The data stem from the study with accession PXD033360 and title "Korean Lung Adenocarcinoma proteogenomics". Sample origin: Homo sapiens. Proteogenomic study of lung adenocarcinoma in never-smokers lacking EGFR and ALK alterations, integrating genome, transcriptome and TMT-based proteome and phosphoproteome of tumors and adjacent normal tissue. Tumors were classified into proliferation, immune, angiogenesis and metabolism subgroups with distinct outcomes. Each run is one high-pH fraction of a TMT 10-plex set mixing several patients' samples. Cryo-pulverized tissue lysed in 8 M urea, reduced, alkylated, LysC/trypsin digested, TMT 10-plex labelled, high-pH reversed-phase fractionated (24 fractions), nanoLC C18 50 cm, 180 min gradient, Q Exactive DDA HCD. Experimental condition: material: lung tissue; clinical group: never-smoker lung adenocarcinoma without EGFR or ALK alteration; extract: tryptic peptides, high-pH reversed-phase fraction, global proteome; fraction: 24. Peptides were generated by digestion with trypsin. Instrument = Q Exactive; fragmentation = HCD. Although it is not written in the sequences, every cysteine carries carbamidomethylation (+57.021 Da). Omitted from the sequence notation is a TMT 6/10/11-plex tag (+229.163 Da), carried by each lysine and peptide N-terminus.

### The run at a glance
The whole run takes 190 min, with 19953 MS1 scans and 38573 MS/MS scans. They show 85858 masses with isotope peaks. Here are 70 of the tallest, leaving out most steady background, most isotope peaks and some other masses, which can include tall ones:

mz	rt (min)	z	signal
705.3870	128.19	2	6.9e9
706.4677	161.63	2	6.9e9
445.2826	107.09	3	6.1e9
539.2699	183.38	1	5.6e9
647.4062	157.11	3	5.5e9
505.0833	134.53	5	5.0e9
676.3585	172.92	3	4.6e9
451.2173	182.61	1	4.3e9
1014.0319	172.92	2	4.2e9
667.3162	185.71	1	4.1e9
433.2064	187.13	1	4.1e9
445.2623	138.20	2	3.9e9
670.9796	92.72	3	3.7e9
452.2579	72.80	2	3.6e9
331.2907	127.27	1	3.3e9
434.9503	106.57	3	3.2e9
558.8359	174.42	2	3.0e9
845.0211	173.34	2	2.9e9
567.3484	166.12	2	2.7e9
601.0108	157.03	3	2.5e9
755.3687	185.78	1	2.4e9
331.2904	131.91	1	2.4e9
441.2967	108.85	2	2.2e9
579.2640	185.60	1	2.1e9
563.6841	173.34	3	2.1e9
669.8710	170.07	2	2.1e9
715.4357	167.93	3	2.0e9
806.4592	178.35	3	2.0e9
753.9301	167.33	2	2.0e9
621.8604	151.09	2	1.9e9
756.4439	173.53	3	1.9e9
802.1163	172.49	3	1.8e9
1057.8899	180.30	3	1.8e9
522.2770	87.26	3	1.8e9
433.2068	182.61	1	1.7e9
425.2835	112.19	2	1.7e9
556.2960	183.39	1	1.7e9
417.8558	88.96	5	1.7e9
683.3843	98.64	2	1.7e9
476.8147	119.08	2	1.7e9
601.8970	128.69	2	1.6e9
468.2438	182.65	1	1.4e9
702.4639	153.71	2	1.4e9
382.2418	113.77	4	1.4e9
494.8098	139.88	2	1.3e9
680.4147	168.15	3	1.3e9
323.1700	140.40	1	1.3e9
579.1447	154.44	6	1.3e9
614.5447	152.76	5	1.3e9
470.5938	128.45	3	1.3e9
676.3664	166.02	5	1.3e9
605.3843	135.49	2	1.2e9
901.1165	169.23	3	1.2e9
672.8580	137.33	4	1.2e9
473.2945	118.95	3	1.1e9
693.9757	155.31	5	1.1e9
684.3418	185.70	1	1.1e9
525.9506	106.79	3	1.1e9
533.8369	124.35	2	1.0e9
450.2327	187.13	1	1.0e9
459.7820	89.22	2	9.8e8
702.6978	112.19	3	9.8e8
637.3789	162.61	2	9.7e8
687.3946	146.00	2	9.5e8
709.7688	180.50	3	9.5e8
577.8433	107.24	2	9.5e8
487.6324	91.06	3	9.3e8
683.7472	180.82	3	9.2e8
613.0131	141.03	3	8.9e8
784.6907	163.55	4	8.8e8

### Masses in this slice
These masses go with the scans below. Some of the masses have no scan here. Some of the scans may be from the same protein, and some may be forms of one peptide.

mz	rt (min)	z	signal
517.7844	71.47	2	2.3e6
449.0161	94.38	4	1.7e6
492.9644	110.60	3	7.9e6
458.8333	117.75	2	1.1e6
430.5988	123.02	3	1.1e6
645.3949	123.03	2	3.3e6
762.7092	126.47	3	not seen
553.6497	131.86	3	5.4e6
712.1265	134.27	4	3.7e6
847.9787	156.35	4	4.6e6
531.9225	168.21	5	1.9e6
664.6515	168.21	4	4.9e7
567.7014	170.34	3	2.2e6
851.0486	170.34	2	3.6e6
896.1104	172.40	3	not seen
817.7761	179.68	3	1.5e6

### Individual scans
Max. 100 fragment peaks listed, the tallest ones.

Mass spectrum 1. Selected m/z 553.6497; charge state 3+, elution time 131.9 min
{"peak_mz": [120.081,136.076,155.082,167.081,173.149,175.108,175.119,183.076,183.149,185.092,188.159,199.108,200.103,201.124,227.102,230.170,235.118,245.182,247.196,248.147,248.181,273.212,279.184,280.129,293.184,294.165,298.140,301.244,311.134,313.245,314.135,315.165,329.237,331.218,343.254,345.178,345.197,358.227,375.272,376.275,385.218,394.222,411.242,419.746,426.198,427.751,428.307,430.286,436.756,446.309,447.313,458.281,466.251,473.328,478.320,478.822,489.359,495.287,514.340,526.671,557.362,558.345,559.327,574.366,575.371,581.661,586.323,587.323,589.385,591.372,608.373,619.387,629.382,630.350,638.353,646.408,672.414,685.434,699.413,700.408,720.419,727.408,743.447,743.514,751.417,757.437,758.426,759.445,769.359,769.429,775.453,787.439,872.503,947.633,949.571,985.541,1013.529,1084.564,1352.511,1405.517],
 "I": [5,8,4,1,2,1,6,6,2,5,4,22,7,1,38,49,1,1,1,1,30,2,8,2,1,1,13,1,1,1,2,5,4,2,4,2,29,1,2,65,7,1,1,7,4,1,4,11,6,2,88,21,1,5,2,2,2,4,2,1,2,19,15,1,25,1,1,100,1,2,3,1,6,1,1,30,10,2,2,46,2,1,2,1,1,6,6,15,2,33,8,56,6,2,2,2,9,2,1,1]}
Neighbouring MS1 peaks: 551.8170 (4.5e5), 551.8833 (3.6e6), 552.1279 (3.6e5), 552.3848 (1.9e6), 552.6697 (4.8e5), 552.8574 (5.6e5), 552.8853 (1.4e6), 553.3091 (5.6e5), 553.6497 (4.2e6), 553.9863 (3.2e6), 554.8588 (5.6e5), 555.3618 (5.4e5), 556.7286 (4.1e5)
Proposed sequence: DIELSPEAQAK
Conf.: secure
Fragment annotation: 167.081: SP-H2O internal | 185.092: SP internal | 199.108: PE-CO internal | 200.103: AQ internal | 201.124: LS internal | 227.102: PE internal | 230.170: whole tag | 280.129: PEA-H2O internal | 298.140: PEA internal | 314.135: SPE internal | 345.197: b1 | 376.275: y1 | 426.198: PEAQ internal | 427.751: y6-H2O++ | 430.286: a2 | 436.756: y6++ | 447.313: y2 | 458.281: b2 | 557.362: y3-H2O | 558.345: y3-NH3 | 559.327: a3 | 575.371: y3 | 587.323: b3 | 629.382: y4-NH3 | 646.408: y4 | 672.414: a4 | 700.408: b4 | 757.437: y5-H2O | 758.426: y5-NH3 | 759.445: a5 | 769.429: b5-H2O | 775.453: y5 | 787.439: b5 | 872.503: y6 | 985.541: a7 | 1013.529: b7 | 1084.564: b8

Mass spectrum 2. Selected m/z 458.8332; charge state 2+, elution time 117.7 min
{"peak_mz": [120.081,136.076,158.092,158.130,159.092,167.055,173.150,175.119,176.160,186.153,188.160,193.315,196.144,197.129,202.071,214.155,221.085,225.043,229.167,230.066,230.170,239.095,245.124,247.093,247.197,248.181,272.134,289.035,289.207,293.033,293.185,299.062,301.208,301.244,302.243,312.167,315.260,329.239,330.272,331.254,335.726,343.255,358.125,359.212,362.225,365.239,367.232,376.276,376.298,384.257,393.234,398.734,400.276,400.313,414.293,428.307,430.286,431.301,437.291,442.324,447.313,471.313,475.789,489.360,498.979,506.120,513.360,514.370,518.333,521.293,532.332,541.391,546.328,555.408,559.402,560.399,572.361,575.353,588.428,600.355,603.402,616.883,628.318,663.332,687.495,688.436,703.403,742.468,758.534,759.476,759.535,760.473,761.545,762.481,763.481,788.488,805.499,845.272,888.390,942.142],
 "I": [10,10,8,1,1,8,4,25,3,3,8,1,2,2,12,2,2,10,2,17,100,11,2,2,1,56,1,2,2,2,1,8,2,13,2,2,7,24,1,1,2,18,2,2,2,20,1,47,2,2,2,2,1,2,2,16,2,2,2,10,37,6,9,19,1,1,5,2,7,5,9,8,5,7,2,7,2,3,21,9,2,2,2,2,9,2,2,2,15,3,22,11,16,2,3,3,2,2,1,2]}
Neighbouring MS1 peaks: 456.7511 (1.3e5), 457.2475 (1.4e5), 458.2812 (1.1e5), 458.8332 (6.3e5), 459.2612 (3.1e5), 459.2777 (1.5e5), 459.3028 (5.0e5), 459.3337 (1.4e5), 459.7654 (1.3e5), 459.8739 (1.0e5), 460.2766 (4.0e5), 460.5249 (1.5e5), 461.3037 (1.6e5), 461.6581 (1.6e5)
Proposed sequence: no peptide assigned

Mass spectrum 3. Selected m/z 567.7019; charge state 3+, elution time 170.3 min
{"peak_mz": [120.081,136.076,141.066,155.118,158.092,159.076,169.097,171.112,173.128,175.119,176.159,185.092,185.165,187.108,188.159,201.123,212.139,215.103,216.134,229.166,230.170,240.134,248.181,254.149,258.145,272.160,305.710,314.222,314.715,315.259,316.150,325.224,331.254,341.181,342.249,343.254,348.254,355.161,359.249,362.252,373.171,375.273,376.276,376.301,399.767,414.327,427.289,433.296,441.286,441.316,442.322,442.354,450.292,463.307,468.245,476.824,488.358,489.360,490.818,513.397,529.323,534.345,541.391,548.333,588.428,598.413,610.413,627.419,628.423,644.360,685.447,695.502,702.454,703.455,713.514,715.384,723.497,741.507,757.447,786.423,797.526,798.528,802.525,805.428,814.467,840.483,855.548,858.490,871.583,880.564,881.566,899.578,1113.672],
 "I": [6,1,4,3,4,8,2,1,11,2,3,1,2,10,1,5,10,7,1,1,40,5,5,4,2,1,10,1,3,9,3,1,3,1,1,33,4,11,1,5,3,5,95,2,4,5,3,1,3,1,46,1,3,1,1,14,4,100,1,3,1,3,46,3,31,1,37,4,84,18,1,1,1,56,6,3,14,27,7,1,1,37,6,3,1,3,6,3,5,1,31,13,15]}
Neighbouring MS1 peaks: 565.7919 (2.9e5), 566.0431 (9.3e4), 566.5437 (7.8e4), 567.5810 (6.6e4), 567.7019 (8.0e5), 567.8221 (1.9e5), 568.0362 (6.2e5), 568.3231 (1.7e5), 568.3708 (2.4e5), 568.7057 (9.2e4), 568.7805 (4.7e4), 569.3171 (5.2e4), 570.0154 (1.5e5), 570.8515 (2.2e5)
Proposed sequence: LVVSLGTVDVLK
Conf.: secure
Fragment annotation: 141.066: GT-H2O internal | 159.076: GT internal | 169.097: VS-H2O internal | 171.112: LG internal | 173.128: SL-CO internal | 187.108: VS internal | 201.123: SL internal | 215.103: VD internal | 230.170: whole tag | 240.134: SLG-H2O internal | 254.149: LGT-H2O internal | 258.145: SLG internal | 272.160: LGT internal | 315.259: a1 | 316.150: TVD internal | 343.254: b1 | 359.249: y1-NH3 | 373.171: GTVD internal | 376.276: y1 | 414.327: a2 | 442.322: b2 | 489.360: y2 | 513.397: a3 | 541.391: b3 | 588.428: y3 | 610.413: b4-H2O | 628.423: b4 | 685.447: y4-H2O | 703.455: y4 | 713.514: a5 | 723.497: b5-H2O | 741.507: b5 | 798.528: b6 | 802.525: y5 | 871.583: a7 | 881.566: b7-H2O | 899.578: b7 | 1113.672: b9

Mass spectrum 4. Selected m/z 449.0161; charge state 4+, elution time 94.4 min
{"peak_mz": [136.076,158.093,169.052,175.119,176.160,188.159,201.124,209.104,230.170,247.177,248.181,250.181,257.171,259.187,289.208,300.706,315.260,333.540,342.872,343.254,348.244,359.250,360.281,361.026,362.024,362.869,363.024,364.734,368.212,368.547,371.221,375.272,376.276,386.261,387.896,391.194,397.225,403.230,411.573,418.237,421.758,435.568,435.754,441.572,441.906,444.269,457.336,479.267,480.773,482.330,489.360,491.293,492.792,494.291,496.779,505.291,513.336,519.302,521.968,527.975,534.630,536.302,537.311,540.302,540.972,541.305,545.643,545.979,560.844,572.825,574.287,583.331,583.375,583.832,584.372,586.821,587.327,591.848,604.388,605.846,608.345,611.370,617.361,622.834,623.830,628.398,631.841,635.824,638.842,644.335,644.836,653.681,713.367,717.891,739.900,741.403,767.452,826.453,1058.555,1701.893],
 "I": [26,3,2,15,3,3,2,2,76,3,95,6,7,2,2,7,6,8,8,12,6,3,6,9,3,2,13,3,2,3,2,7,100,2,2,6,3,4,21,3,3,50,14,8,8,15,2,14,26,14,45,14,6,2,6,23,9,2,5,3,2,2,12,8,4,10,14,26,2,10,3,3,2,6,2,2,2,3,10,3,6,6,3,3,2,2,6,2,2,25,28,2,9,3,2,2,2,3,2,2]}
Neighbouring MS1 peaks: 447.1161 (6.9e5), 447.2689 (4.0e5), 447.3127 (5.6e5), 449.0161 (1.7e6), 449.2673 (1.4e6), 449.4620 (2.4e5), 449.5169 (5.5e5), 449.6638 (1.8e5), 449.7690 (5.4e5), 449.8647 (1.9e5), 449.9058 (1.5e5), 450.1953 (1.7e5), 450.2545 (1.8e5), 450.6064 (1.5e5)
Proposed sequence: IREQNRYDLK
Conf.: secure
Fragment annotation: 136.076: Imm-Y | 230.170: whole tag | 250.181: b2++ | 315.260: a1 | 342.872: b6+++ | 343.254: b1 | 359.250: y1-NH3 | 376.276: y1 | 397.225: b7+++ | 435.568: b8+++ | 435.754: b5++ | 482.330: b2-NH3 | 489.360: y2 | 505.291: b6-NH3++ | 519.302: y6++ | 583.331: y7++ | 586.821: b7-NH3++ | 587.327: b7-NH3++ isotope | 604.388: y3 | 611.370: b3-NH3 | 628.398: b3 | 638.842: y8-H2O++ | 644.335: b8-NH3++ | 644.836: b8-NH3++ isotope | 767.452: y4

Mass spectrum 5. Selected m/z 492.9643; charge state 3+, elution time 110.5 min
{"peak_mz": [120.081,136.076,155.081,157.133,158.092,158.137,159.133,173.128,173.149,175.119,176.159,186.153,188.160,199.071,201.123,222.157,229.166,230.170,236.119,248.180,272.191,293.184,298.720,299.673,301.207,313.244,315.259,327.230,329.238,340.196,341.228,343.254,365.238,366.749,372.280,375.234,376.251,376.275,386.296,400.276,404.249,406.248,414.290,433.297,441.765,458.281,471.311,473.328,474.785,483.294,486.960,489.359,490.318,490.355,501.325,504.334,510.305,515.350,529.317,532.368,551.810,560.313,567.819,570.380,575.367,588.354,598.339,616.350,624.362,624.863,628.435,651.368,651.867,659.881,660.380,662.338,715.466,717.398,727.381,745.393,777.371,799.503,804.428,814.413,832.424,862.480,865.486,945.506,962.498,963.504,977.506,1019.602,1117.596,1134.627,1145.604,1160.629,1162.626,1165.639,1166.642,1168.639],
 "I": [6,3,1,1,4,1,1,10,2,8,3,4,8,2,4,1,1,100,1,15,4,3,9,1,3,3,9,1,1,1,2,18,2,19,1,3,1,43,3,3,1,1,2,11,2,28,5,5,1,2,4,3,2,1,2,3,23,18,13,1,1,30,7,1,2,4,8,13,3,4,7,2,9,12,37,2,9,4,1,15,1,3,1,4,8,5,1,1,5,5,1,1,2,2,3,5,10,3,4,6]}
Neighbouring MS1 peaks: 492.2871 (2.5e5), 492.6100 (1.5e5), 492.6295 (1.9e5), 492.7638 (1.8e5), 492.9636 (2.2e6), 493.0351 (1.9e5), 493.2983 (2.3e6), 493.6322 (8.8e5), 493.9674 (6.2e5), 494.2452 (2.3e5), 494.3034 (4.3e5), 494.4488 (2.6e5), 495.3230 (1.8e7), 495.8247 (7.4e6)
Proposed sequence: LDASESLRK
Conf.: secure
Fragment annotation: 230.170: whole tag | 315.259: a1 | 343.254: b1 | 366.749: y4++ | 376.275: y1 | 458.281: b2 | 474.785: y6++ | 486.960: parent-H2O+++ | 501.325: a3 | 510.305: y7++ | 515.350: y2-NH3 | 529.317: b3 | 567.819: y8++ | 588.354: a4 | 598.339: b4-H2O | 616.350: b4 | 628.435: y3-NH3 | 715.466: y4-NH3 | 717.398: a5 | 727.381: b5-H2O | 745.393: b5 | 804.428: a6 | 814.413: b6-H2O | 832.424: b6 | 945.506: b7 | 1019.602: y7 | 1117.596: y8-NH3 | 1134.627: y8

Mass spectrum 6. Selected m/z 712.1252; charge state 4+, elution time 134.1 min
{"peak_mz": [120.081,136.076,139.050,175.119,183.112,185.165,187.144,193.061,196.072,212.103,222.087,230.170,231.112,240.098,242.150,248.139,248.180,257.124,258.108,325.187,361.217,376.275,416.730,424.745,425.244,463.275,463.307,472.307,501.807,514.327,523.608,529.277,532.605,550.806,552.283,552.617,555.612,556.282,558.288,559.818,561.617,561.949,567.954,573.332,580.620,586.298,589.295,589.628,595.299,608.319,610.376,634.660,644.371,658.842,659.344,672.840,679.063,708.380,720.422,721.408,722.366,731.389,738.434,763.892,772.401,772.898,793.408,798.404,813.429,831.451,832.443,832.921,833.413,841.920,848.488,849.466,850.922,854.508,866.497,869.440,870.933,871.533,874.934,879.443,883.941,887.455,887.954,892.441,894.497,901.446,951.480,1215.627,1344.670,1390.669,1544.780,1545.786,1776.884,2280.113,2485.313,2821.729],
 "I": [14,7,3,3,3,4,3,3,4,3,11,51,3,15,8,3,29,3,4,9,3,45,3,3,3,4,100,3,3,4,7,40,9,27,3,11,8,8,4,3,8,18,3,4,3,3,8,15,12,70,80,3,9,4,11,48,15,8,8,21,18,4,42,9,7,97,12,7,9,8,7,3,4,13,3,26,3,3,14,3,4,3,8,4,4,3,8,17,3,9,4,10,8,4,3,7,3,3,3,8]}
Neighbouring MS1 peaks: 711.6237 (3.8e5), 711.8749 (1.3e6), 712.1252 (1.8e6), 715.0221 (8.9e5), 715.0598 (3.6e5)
Proposed sequence: QRFPLGGDDEVM[Oxidation]SSTLQQFSK at M+1
Conf.: probable
Fragment annotation: 120.081: Imm-F | 230.170: whole tag | 242.150: LQ internal | 257.124: QQ internal | 325.187: PLGG internal | 376.275: y1 | 424.745: y5-H2O++ | 425.244: y5-H2O++ isotope | 463.307: y2 | 514.327: b2 | 550.806: b8++ | 608.319: b9++ | 610.376: y3 | 644.371: b3-NH3 | 672.840: b10++ | 720.422: y4-H2O | 721.408: y4-NH3 | 738.434: y4 | 848.488: y5-H2O | 849.466: y5-NH3 | 854.508: b5-NH3 | 866.497: y5 | 871.533: b5 | 1215.627: b9 | 1344.670: b10

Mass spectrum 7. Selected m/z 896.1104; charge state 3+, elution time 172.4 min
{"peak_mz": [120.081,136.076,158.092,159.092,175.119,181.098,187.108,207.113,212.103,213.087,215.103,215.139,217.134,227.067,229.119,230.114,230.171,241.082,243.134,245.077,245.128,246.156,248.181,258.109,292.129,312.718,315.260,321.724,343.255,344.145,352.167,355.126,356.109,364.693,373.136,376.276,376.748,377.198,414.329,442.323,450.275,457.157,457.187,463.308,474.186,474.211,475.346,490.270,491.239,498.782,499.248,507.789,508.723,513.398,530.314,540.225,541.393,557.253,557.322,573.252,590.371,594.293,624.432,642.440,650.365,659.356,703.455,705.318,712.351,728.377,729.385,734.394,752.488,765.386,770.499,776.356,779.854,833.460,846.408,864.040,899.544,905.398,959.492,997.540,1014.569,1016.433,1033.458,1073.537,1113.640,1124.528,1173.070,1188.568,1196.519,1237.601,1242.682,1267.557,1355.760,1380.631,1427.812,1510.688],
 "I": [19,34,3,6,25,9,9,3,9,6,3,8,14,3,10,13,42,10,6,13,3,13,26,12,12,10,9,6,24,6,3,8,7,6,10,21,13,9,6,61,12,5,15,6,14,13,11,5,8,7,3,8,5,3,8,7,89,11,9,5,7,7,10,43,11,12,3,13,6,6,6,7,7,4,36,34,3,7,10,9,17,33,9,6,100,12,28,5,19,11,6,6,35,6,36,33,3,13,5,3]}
Proposed sequence: LVVTQEDVELAYQEAM[Oxidation]MNMAR
Conf.: uncertain
Other contenders: LVVTQEDVELAYQEAMM[Oxidation]NMAR [uncertain]
Fragment annotation under the best match: 136.076: Imm-Y | 158.092: y1-NH3 | 175.119: y1 | 187.108: DV-CO internal | 212.103: TQ-H2O internal | 215.103: DV internal | 215.139: EL-CO internal | 227.067: ED-H2O internal | 229.119: VE internal | 230.114: TQ internal | 230.171: whole tag | 243.134: EL internal | 245.077: ED internal | 246.156: y2 | 258.109: QE internal | 292.129: YQ internal | 315.260: a1 | 343.255: b1 | 344.145: EDV internal | 355.126: QED-H2O internal | 373.136: QED internal | 377.198: y3 | 414.329: a2 | 442.323: b2 | 474.186: TQED internal | 474.211: y4-NH3 | 491.239: y4 | 513.398: a3 | 540.225: y9-H2O++ | 541.393: b3 | 624.432: b4-H2O | 642.440: b4 | 705.318: y6-CH4SO | 752.488: b5-H2O | 770.499: b5 | 776.356: y7-CH4SO | 899.544: b6 | 905.398: y8-CH4SO | 997.540: b7-NH3 | 1014.569: b7 | 1033.458: y9-CH4SO | 1113.640: b8 | 1196.519: y10-CH4SO | 1242.682: b9 | 1267.557: y11-CH4SO | 1355.760: b10

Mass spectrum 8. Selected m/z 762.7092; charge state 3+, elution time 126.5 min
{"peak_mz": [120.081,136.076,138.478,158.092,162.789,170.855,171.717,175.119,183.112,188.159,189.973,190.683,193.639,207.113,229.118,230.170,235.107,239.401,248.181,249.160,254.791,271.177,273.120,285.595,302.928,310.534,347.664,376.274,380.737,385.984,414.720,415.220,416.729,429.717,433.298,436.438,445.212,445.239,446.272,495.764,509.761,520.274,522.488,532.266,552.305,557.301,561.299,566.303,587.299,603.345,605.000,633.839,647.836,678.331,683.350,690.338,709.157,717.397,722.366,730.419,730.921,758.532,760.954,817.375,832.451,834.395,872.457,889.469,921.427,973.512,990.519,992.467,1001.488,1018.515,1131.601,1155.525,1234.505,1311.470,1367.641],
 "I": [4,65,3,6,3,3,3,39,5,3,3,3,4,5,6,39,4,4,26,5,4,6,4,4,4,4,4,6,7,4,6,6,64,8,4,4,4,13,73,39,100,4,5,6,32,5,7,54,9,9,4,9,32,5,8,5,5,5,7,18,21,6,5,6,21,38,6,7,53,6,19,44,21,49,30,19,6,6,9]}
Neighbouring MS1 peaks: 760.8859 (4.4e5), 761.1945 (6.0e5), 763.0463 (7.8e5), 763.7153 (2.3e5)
Proposed sequence: RFSPDGELYASGSEDGTLR
Conf.: secure
Fragment annotation: 120.081: Imm-F | 136.076: Imm-Y | 158.092: y1-NH3 | 175.119: y1 | 193.639: b1++ | 207.113: FS-CO internal | 230.170: whole tag | 235.107: FS internal | 271.177: y2-NH3 | 416.729: b5++ | 445.239: b6++ | 446.272: y4 | 509.761: b7++ | 557.301: b8-H2O++ | 561.299: y5 | 566.303: b8++ | 603.345: b3-NH3 | 647.836: b9++ | 683.350: b10++ | 690.338: y6 | 817.375: y8-NH3 | 832.451: b5 | 834.395: y8 | 889.469: b6 | 921.427: y9 | 990.519: a7 | 992.467: y10 | 1001.488: b7-NH3 | 1018.515: b7 | 1131.601: b8 | 1155.525: y11

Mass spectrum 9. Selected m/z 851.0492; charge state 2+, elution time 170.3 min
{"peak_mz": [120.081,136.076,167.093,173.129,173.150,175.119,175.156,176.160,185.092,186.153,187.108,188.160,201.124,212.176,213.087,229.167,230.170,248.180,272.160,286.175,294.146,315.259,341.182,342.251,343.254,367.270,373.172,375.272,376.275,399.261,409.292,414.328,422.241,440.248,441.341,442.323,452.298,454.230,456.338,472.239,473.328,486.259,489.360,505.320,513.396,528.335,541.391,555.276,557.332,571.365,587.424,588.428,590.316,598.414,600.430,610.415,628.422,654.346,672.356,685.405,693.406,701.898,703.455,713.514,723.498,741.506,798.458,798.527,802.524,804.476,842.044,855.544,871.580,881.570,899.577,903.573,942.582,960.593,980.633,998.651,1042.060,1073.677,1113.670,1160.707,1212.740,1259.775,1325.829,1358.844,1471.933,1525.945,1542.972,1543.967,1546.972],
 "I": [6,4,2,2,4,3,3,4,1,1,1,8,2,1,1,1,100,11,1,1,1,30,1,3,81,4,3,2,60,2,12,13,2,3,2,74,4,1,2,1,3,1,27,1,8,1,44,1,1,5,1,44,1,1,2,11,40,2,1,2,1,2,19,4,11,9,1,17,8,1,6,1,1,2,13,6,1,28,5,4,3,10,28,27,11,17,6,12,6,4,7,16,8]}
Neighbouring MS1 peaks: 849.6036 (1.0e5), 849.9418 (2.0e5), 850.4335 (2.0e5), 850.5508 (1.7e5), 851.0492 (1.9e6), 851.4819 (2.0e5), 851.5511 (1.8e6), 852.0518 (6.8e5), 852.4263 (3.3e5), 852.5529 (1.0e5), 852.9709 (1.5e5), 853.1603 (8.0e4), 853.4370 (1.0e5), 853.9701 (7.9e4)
Same neutral mass as scan 3, in a different charge state and at about the same time. The peaks in common include scan 3's b6, b7, b9, y1, y2, y3, y4 and y5.
Proposed sequence: LVVSLGTVDVLK
Conf.: secure
Fragment annotation: 173.129: SL-CO internal | 187.108: VS internal | 201.124: SL internal | 230.170: whole tag | 272.160: LGT internal | 286.175: VVS internal | 315.259: a1 | 343.254: b1 | 373.172: GTVD internal | 376.275: y1 | 399.261: VVSL internal | 414.328: a2 | 442.323: b2 | 489.360: y2 | 513.396: a3 | 528.335: y8-H2O++ | 541.391: b3 | 588.428: y3 | 600.430: a4 | 610.415: b4-H2O | 628.422: b4 | 703.455: y4 | 713.514: a5 | 723.498: b5-H2O | 741.506: b5 | 798.527: b6 | 802.524: y5 | 842.044: parent-H2O++ | 871.580: a7 | 881.570: b7-H2O | 899.577: b7 | 903.573: y6 | 942.582: y7-H2O | 960.593: y7 | 980.633: b8-H2O | 998.651: b8 | 1073.677: y8 | 1113.670: b9 | 1160.707: y9 | 1212.740: b10 | 1259.775: y10 | 1325.829: b11 | 1358.844: y11

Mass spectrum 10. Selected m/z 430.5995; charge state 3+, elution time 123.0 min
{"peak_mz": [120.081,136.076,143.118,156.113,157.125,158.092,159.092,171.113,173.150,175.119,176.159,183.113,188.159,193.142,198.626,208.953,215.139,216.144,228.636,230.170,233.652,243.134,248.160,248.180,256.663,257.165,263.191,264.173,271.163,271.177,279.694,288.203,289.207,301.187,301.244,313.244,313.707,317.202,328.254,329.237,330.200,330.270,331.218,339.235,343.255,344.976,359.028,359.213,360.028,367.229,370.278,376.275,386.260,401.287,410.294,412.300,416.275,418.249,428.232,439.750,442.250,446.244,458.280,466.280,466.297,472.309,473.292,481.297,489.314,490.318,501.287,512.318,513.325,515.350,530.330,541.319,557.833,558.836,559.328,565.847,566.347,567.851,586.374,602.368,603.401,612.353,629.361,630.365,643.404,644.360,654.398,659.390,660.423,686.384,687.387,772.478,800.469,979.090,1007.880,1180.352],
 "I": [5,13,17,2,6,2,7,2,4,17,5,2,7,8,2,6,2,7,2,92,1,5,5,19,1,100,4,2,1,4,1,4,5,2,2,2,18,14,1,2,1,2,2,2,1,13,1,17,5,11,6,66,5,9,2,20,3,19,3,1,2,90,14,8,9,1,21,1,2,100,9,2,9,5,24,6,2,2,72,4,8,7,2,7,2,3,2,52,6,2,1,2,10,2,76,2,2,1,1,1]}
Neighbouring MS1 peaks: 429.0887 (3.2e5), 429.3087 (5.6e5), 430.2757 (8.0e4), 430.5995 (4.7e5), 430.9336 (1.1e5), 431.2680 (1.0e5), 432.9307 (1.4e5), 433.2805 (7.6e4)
Proposed sequence: SELAGLNK
Conf.: secure
Fragment annotation: 143.118: GL-CO internal | 171.113: GL internal | 215.139: EL-CO internal | 230.170: whole tag | 243.134: EL internal | 289.207: a1 | 317.202: b1 | 376.275: y1 | 418.249: a2 | 428.232: b2-H2O | 446.244: b2 | 472.309: y2-H2O | 473.292: y2-NH3 | 490.318: y2 | 541.319: b3-H2O | 559.328: b3 | 586.374: y3-NH3 | 602.368: a4 | 603.401: y3 | 612.353: b4-H2O | 630.365: b4 | 659.390: a5 | 660.423: y4 | 687.387: b5 | 772.478: a6 | 800.469: b6

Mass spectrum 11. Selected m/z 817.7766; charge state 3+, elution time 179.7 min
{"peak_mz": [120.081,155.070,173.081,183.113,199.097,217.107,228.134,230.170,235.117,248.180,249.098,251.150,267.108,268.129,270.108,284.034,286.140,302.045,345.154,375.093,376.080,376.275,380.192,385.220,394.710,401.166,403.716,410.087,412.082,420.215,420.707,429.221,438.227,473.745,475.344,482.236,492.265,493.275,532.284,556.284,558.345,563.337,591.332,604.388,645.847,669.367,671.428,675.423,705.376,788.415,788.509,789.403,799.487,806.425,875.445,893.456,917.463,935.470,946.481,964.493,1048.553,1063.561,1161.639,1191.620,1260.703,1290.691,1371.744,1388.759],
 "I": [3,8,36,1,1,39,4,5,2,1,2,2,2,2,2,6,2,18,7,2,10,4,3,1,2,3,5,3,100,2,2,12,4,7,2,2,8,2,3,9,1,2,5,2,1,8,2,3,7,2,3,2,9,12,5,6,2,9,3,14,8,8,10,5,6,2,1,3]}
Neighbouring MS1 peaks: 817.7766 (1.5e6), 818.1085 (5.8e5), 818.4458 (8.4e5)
Proposed sequence: FDVNTSAVQVLIEHIGNLD[Dehydrated]R
Conf.: probable
Fragment annotation: 120.081: Imm-F | 230.170: whole tag | 380.192: IEH internal | 385.220: y3 | 394.710: y7-H2O++ | 403.716: y7++ | 482.236: y4-NH3 | 492.265: b2 | 493.275: LIEH internal | 556.284: y5 | 563.337: a3 | 591.332: b3 | 669.367: y6 | 705.376: b4 | 788.415: b5-H2O | 789.403: b5-NH3 | 806.425: b5 | 875.445: b6-H2O | 893.456: b6 | 917.463: y8-H2O | 935.470: y8 | 946.481: b7-H2O | 964.493: b7 | 1048.553: y9 | 1063.561: b8 | 1161.639: y10 | 1191.620: b9 | 1260.703: y11 | 1290.691: b10 | 1371.744: y12-NH3 | 1388.759: y12

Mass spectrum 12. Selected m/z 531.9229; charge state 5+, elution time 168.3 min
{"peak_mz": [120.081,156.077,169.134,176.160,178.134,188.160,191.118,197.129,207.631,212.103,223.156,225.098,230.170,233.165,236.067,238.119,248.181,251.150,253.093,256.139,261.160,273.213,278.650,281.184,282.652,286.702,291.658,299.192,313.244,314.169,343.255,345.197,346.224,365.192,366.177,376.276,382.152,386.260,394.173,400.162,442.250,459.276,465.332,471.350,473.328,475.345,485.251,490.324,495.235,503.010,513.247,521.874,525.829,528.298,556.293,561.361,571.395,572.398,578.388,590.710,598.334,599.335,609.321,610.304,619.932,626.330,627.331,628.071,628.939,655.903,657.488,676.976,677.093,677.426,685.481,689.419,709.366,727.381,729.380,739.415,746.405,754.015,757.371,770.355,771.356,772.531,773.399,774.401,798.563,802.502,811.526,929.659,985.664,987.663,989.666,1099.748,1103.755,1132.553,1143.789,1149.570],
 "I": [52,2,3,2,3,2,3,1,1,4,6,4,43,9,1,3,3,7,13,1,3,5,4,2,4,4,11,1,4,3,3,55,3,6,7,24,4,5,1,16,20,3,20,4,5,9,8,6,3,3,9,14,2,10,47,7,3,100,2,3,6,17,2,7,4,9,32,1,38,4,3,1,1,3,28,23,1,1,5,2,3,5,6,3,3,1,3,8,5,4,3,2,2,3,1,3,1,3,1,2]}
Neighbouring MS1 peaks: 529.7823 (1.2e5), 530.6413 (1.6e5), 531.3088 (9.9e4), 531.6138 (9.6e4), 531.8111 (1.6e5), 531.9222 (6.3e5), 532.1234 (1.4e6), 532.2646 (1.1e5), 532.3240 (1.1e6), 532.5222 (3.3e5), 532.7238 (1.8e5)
Proposed sequence: DPNAFLFDHLLTLKPVK
Conf.: secure
Fragment annotation: 120.081: Imm-F | 169.134: PV-CO internal | 197.129: PV internal | 212.103: PN internal | 223.156: HL-CO internal | 225.098: DH-CO internal | 230.170: whole tag | 233.165: FL-CO internal | 251.150: HL internal | 253.093: DH internal | 261.160: FL internal | 286.702: y3++ | 345.197: b1 | 366.177: DHL internal | 376.276: y1 | 400.162: FDH internal | 442.250: b2 | 465.332: y4++ | 471.350: LK internal | 475.345: y2 | 503.010: y9+++ | 513.247: LFDH internal | 521.874: y5++ | 528.298: a3 | 556.293: b3 | 572.398: y3 | 599.335: a4 | 609.321: b4-H2O | 610.304: b4-NH3 | 619.932: y7-H2O++ | 627.331: b4 | 628.071: y12+++ | 628.939: y7++ | 677.093: y13+++ | 677.426: y13+++ isotope | 685.481: y8++ | 746.405: a5 | 754.015: y9++ | 757.371: b5-NH3 | 774.401: b5 | 811.526: y10++ | 929.659: y4 | 1132.553: b8-NH3 | 1143.789: y6 | 1149.570: b8

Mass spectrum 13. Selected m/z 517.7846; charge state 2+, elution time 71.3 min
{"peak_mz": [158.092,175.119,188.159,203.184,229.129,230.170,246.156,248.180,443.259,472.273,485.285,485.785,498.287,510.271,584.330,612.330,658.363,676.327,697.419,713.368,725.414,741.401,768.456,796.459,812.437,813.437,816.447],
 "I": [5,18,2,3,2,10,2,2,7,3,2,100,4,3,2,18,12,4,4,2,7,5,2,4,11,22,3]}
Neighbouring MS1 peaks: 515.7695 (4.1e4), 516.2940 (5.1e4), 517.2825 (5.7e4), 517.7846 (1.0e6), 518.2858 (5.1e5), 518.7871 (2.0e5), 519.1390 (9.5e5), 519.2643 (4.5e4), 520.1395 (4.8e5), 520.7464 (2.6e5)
Proposed sequence: M[Oxidation]GQNLAR
Conf.: secure
Fragment annotation: 158.092: y1-NH3 | 175.119: y1 | 229.129: y2-NH3 | 230.170: whole tag | 246.156: y2 | 485.785: parent-CH4SO++ | 498.287: b3-CH4SO | 612.330: b4-CH4SO | 658.363: y6 | 676.327: b4 | 725.414: b5-CH4SO

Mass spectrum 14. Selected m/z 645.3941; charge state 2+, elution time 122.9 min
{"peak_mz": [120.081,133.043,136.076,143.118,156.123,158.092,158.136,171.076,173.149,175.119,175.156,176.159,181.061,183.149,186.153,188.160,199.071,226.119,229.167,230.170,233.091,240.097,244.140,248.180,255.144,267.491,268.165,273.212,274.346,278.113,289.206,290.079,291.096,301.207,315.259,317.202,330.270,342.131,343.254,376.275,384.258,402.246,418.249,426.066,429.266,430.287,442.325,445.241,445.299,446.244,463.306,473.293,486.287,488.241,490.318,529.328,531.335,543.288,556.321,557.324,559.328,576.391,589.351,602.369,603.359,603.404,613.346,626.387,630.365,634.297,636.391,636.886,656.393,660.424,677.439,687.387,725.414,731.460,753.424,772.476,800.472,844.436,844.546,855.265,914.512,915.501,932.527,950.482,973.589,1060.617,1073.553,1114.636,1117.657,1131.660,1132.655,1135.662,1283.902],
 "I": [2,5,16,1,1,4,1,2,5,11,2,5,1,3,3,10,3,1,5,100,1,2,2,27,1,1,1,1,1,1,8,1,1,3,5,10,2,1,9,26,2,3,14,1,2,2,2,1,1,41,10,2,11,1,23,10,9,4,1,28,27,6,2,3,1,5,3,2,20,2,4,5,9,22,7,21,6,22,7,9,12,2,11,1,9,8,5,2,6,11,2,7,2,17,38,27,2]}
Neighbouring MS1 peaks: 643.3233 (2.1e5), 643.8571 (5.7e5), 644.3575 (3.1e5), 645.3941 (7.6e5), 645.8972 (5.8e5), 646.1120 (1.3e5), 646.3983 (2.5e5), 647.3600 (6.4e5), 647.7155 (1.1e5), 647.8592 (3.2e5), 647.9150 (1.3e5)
Same neutral mass as scan 10, at another charge and at about the same time. Shared peaks include scan 10's b3, b4, b5, b6, y1, y2, y3 and y4.
Proposed sequence: SELAGLNK
Conf.: secure
Fragment annotation: 230.170: whole tag | 289.206: a1 | 317.202: b1 | 376.275: y1 | 418.249: a2 | 446.244: b2 | 473.293: y2-NH3 | 490.318: y2 | 531.335: a3 | 559.328: b3 | 602.369: a4 | 603.404: y3 | 630.365: b4 | 636.391: parent-H2O++ | 636.886: parent-NH3++ | 660.424: y4 | 687.387: b5 | 731.460: y5 | 772.476: a6 | 800.472: b6 | 844.546: y6 | 914.512: b7 | 973.589: y7

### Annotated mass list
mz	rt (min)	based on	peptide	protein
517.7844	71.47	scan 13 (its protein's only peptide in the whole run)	M[Oxidation]GQNLAR	ITGB4 (rests on one peptide)
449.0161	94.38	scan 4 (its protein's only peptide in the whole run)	IREQNRYDLK	ADD3 (rests on one peptide)
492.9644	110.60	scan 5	LDASESLRK	CLTC
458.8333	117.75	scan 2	unknown	-
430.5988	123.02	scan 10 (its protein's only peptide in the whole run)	SELAGLNK	GCC2 (rests on one peptide)
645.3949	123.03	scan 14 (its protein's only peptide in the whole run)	SELAGLNK	GCC2 (rests on one peptide)
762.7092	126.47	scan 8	RFSPDGELYASGSEDGTLR	STRAP
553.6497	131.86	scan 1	DIELSPEAQAK	MTHFD1L
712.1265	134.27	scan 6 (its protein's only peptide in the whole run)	QRFPLGGDDEVM[Oxidation]SSTLQQFSK at M+1	APPL1 (rests on one peptide)
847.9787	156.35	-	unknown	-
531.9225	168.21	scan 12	DPNAFLFDHLLTLKPVK	EIF3M
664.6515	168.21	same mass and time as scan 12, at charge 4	DPNAFLFDHLLTLKPVK	EIF3M
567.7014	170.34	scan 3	LVVSLGTVDVLK	CYP20A1
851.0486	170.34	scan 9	LVVSLGTVDVLK	CYP20A1
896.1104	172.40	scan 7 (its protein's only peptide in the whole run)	LVVTQEDVELAYQEAM[Oxidation]MNMAR (site uncertain)	SEPHS1 (rests on one peptide)
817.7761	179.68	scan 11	FDVNTSAVQVLIEHIGNLD[Dehydrated]R	CLTC

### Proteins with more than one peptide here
- Scans 5 and 11: 2 peptides of Clathrin heavy chain 1 (CLTC, Q00610). These scans cover residues 1075-1094 and 1613-1621 of its 1675 residues.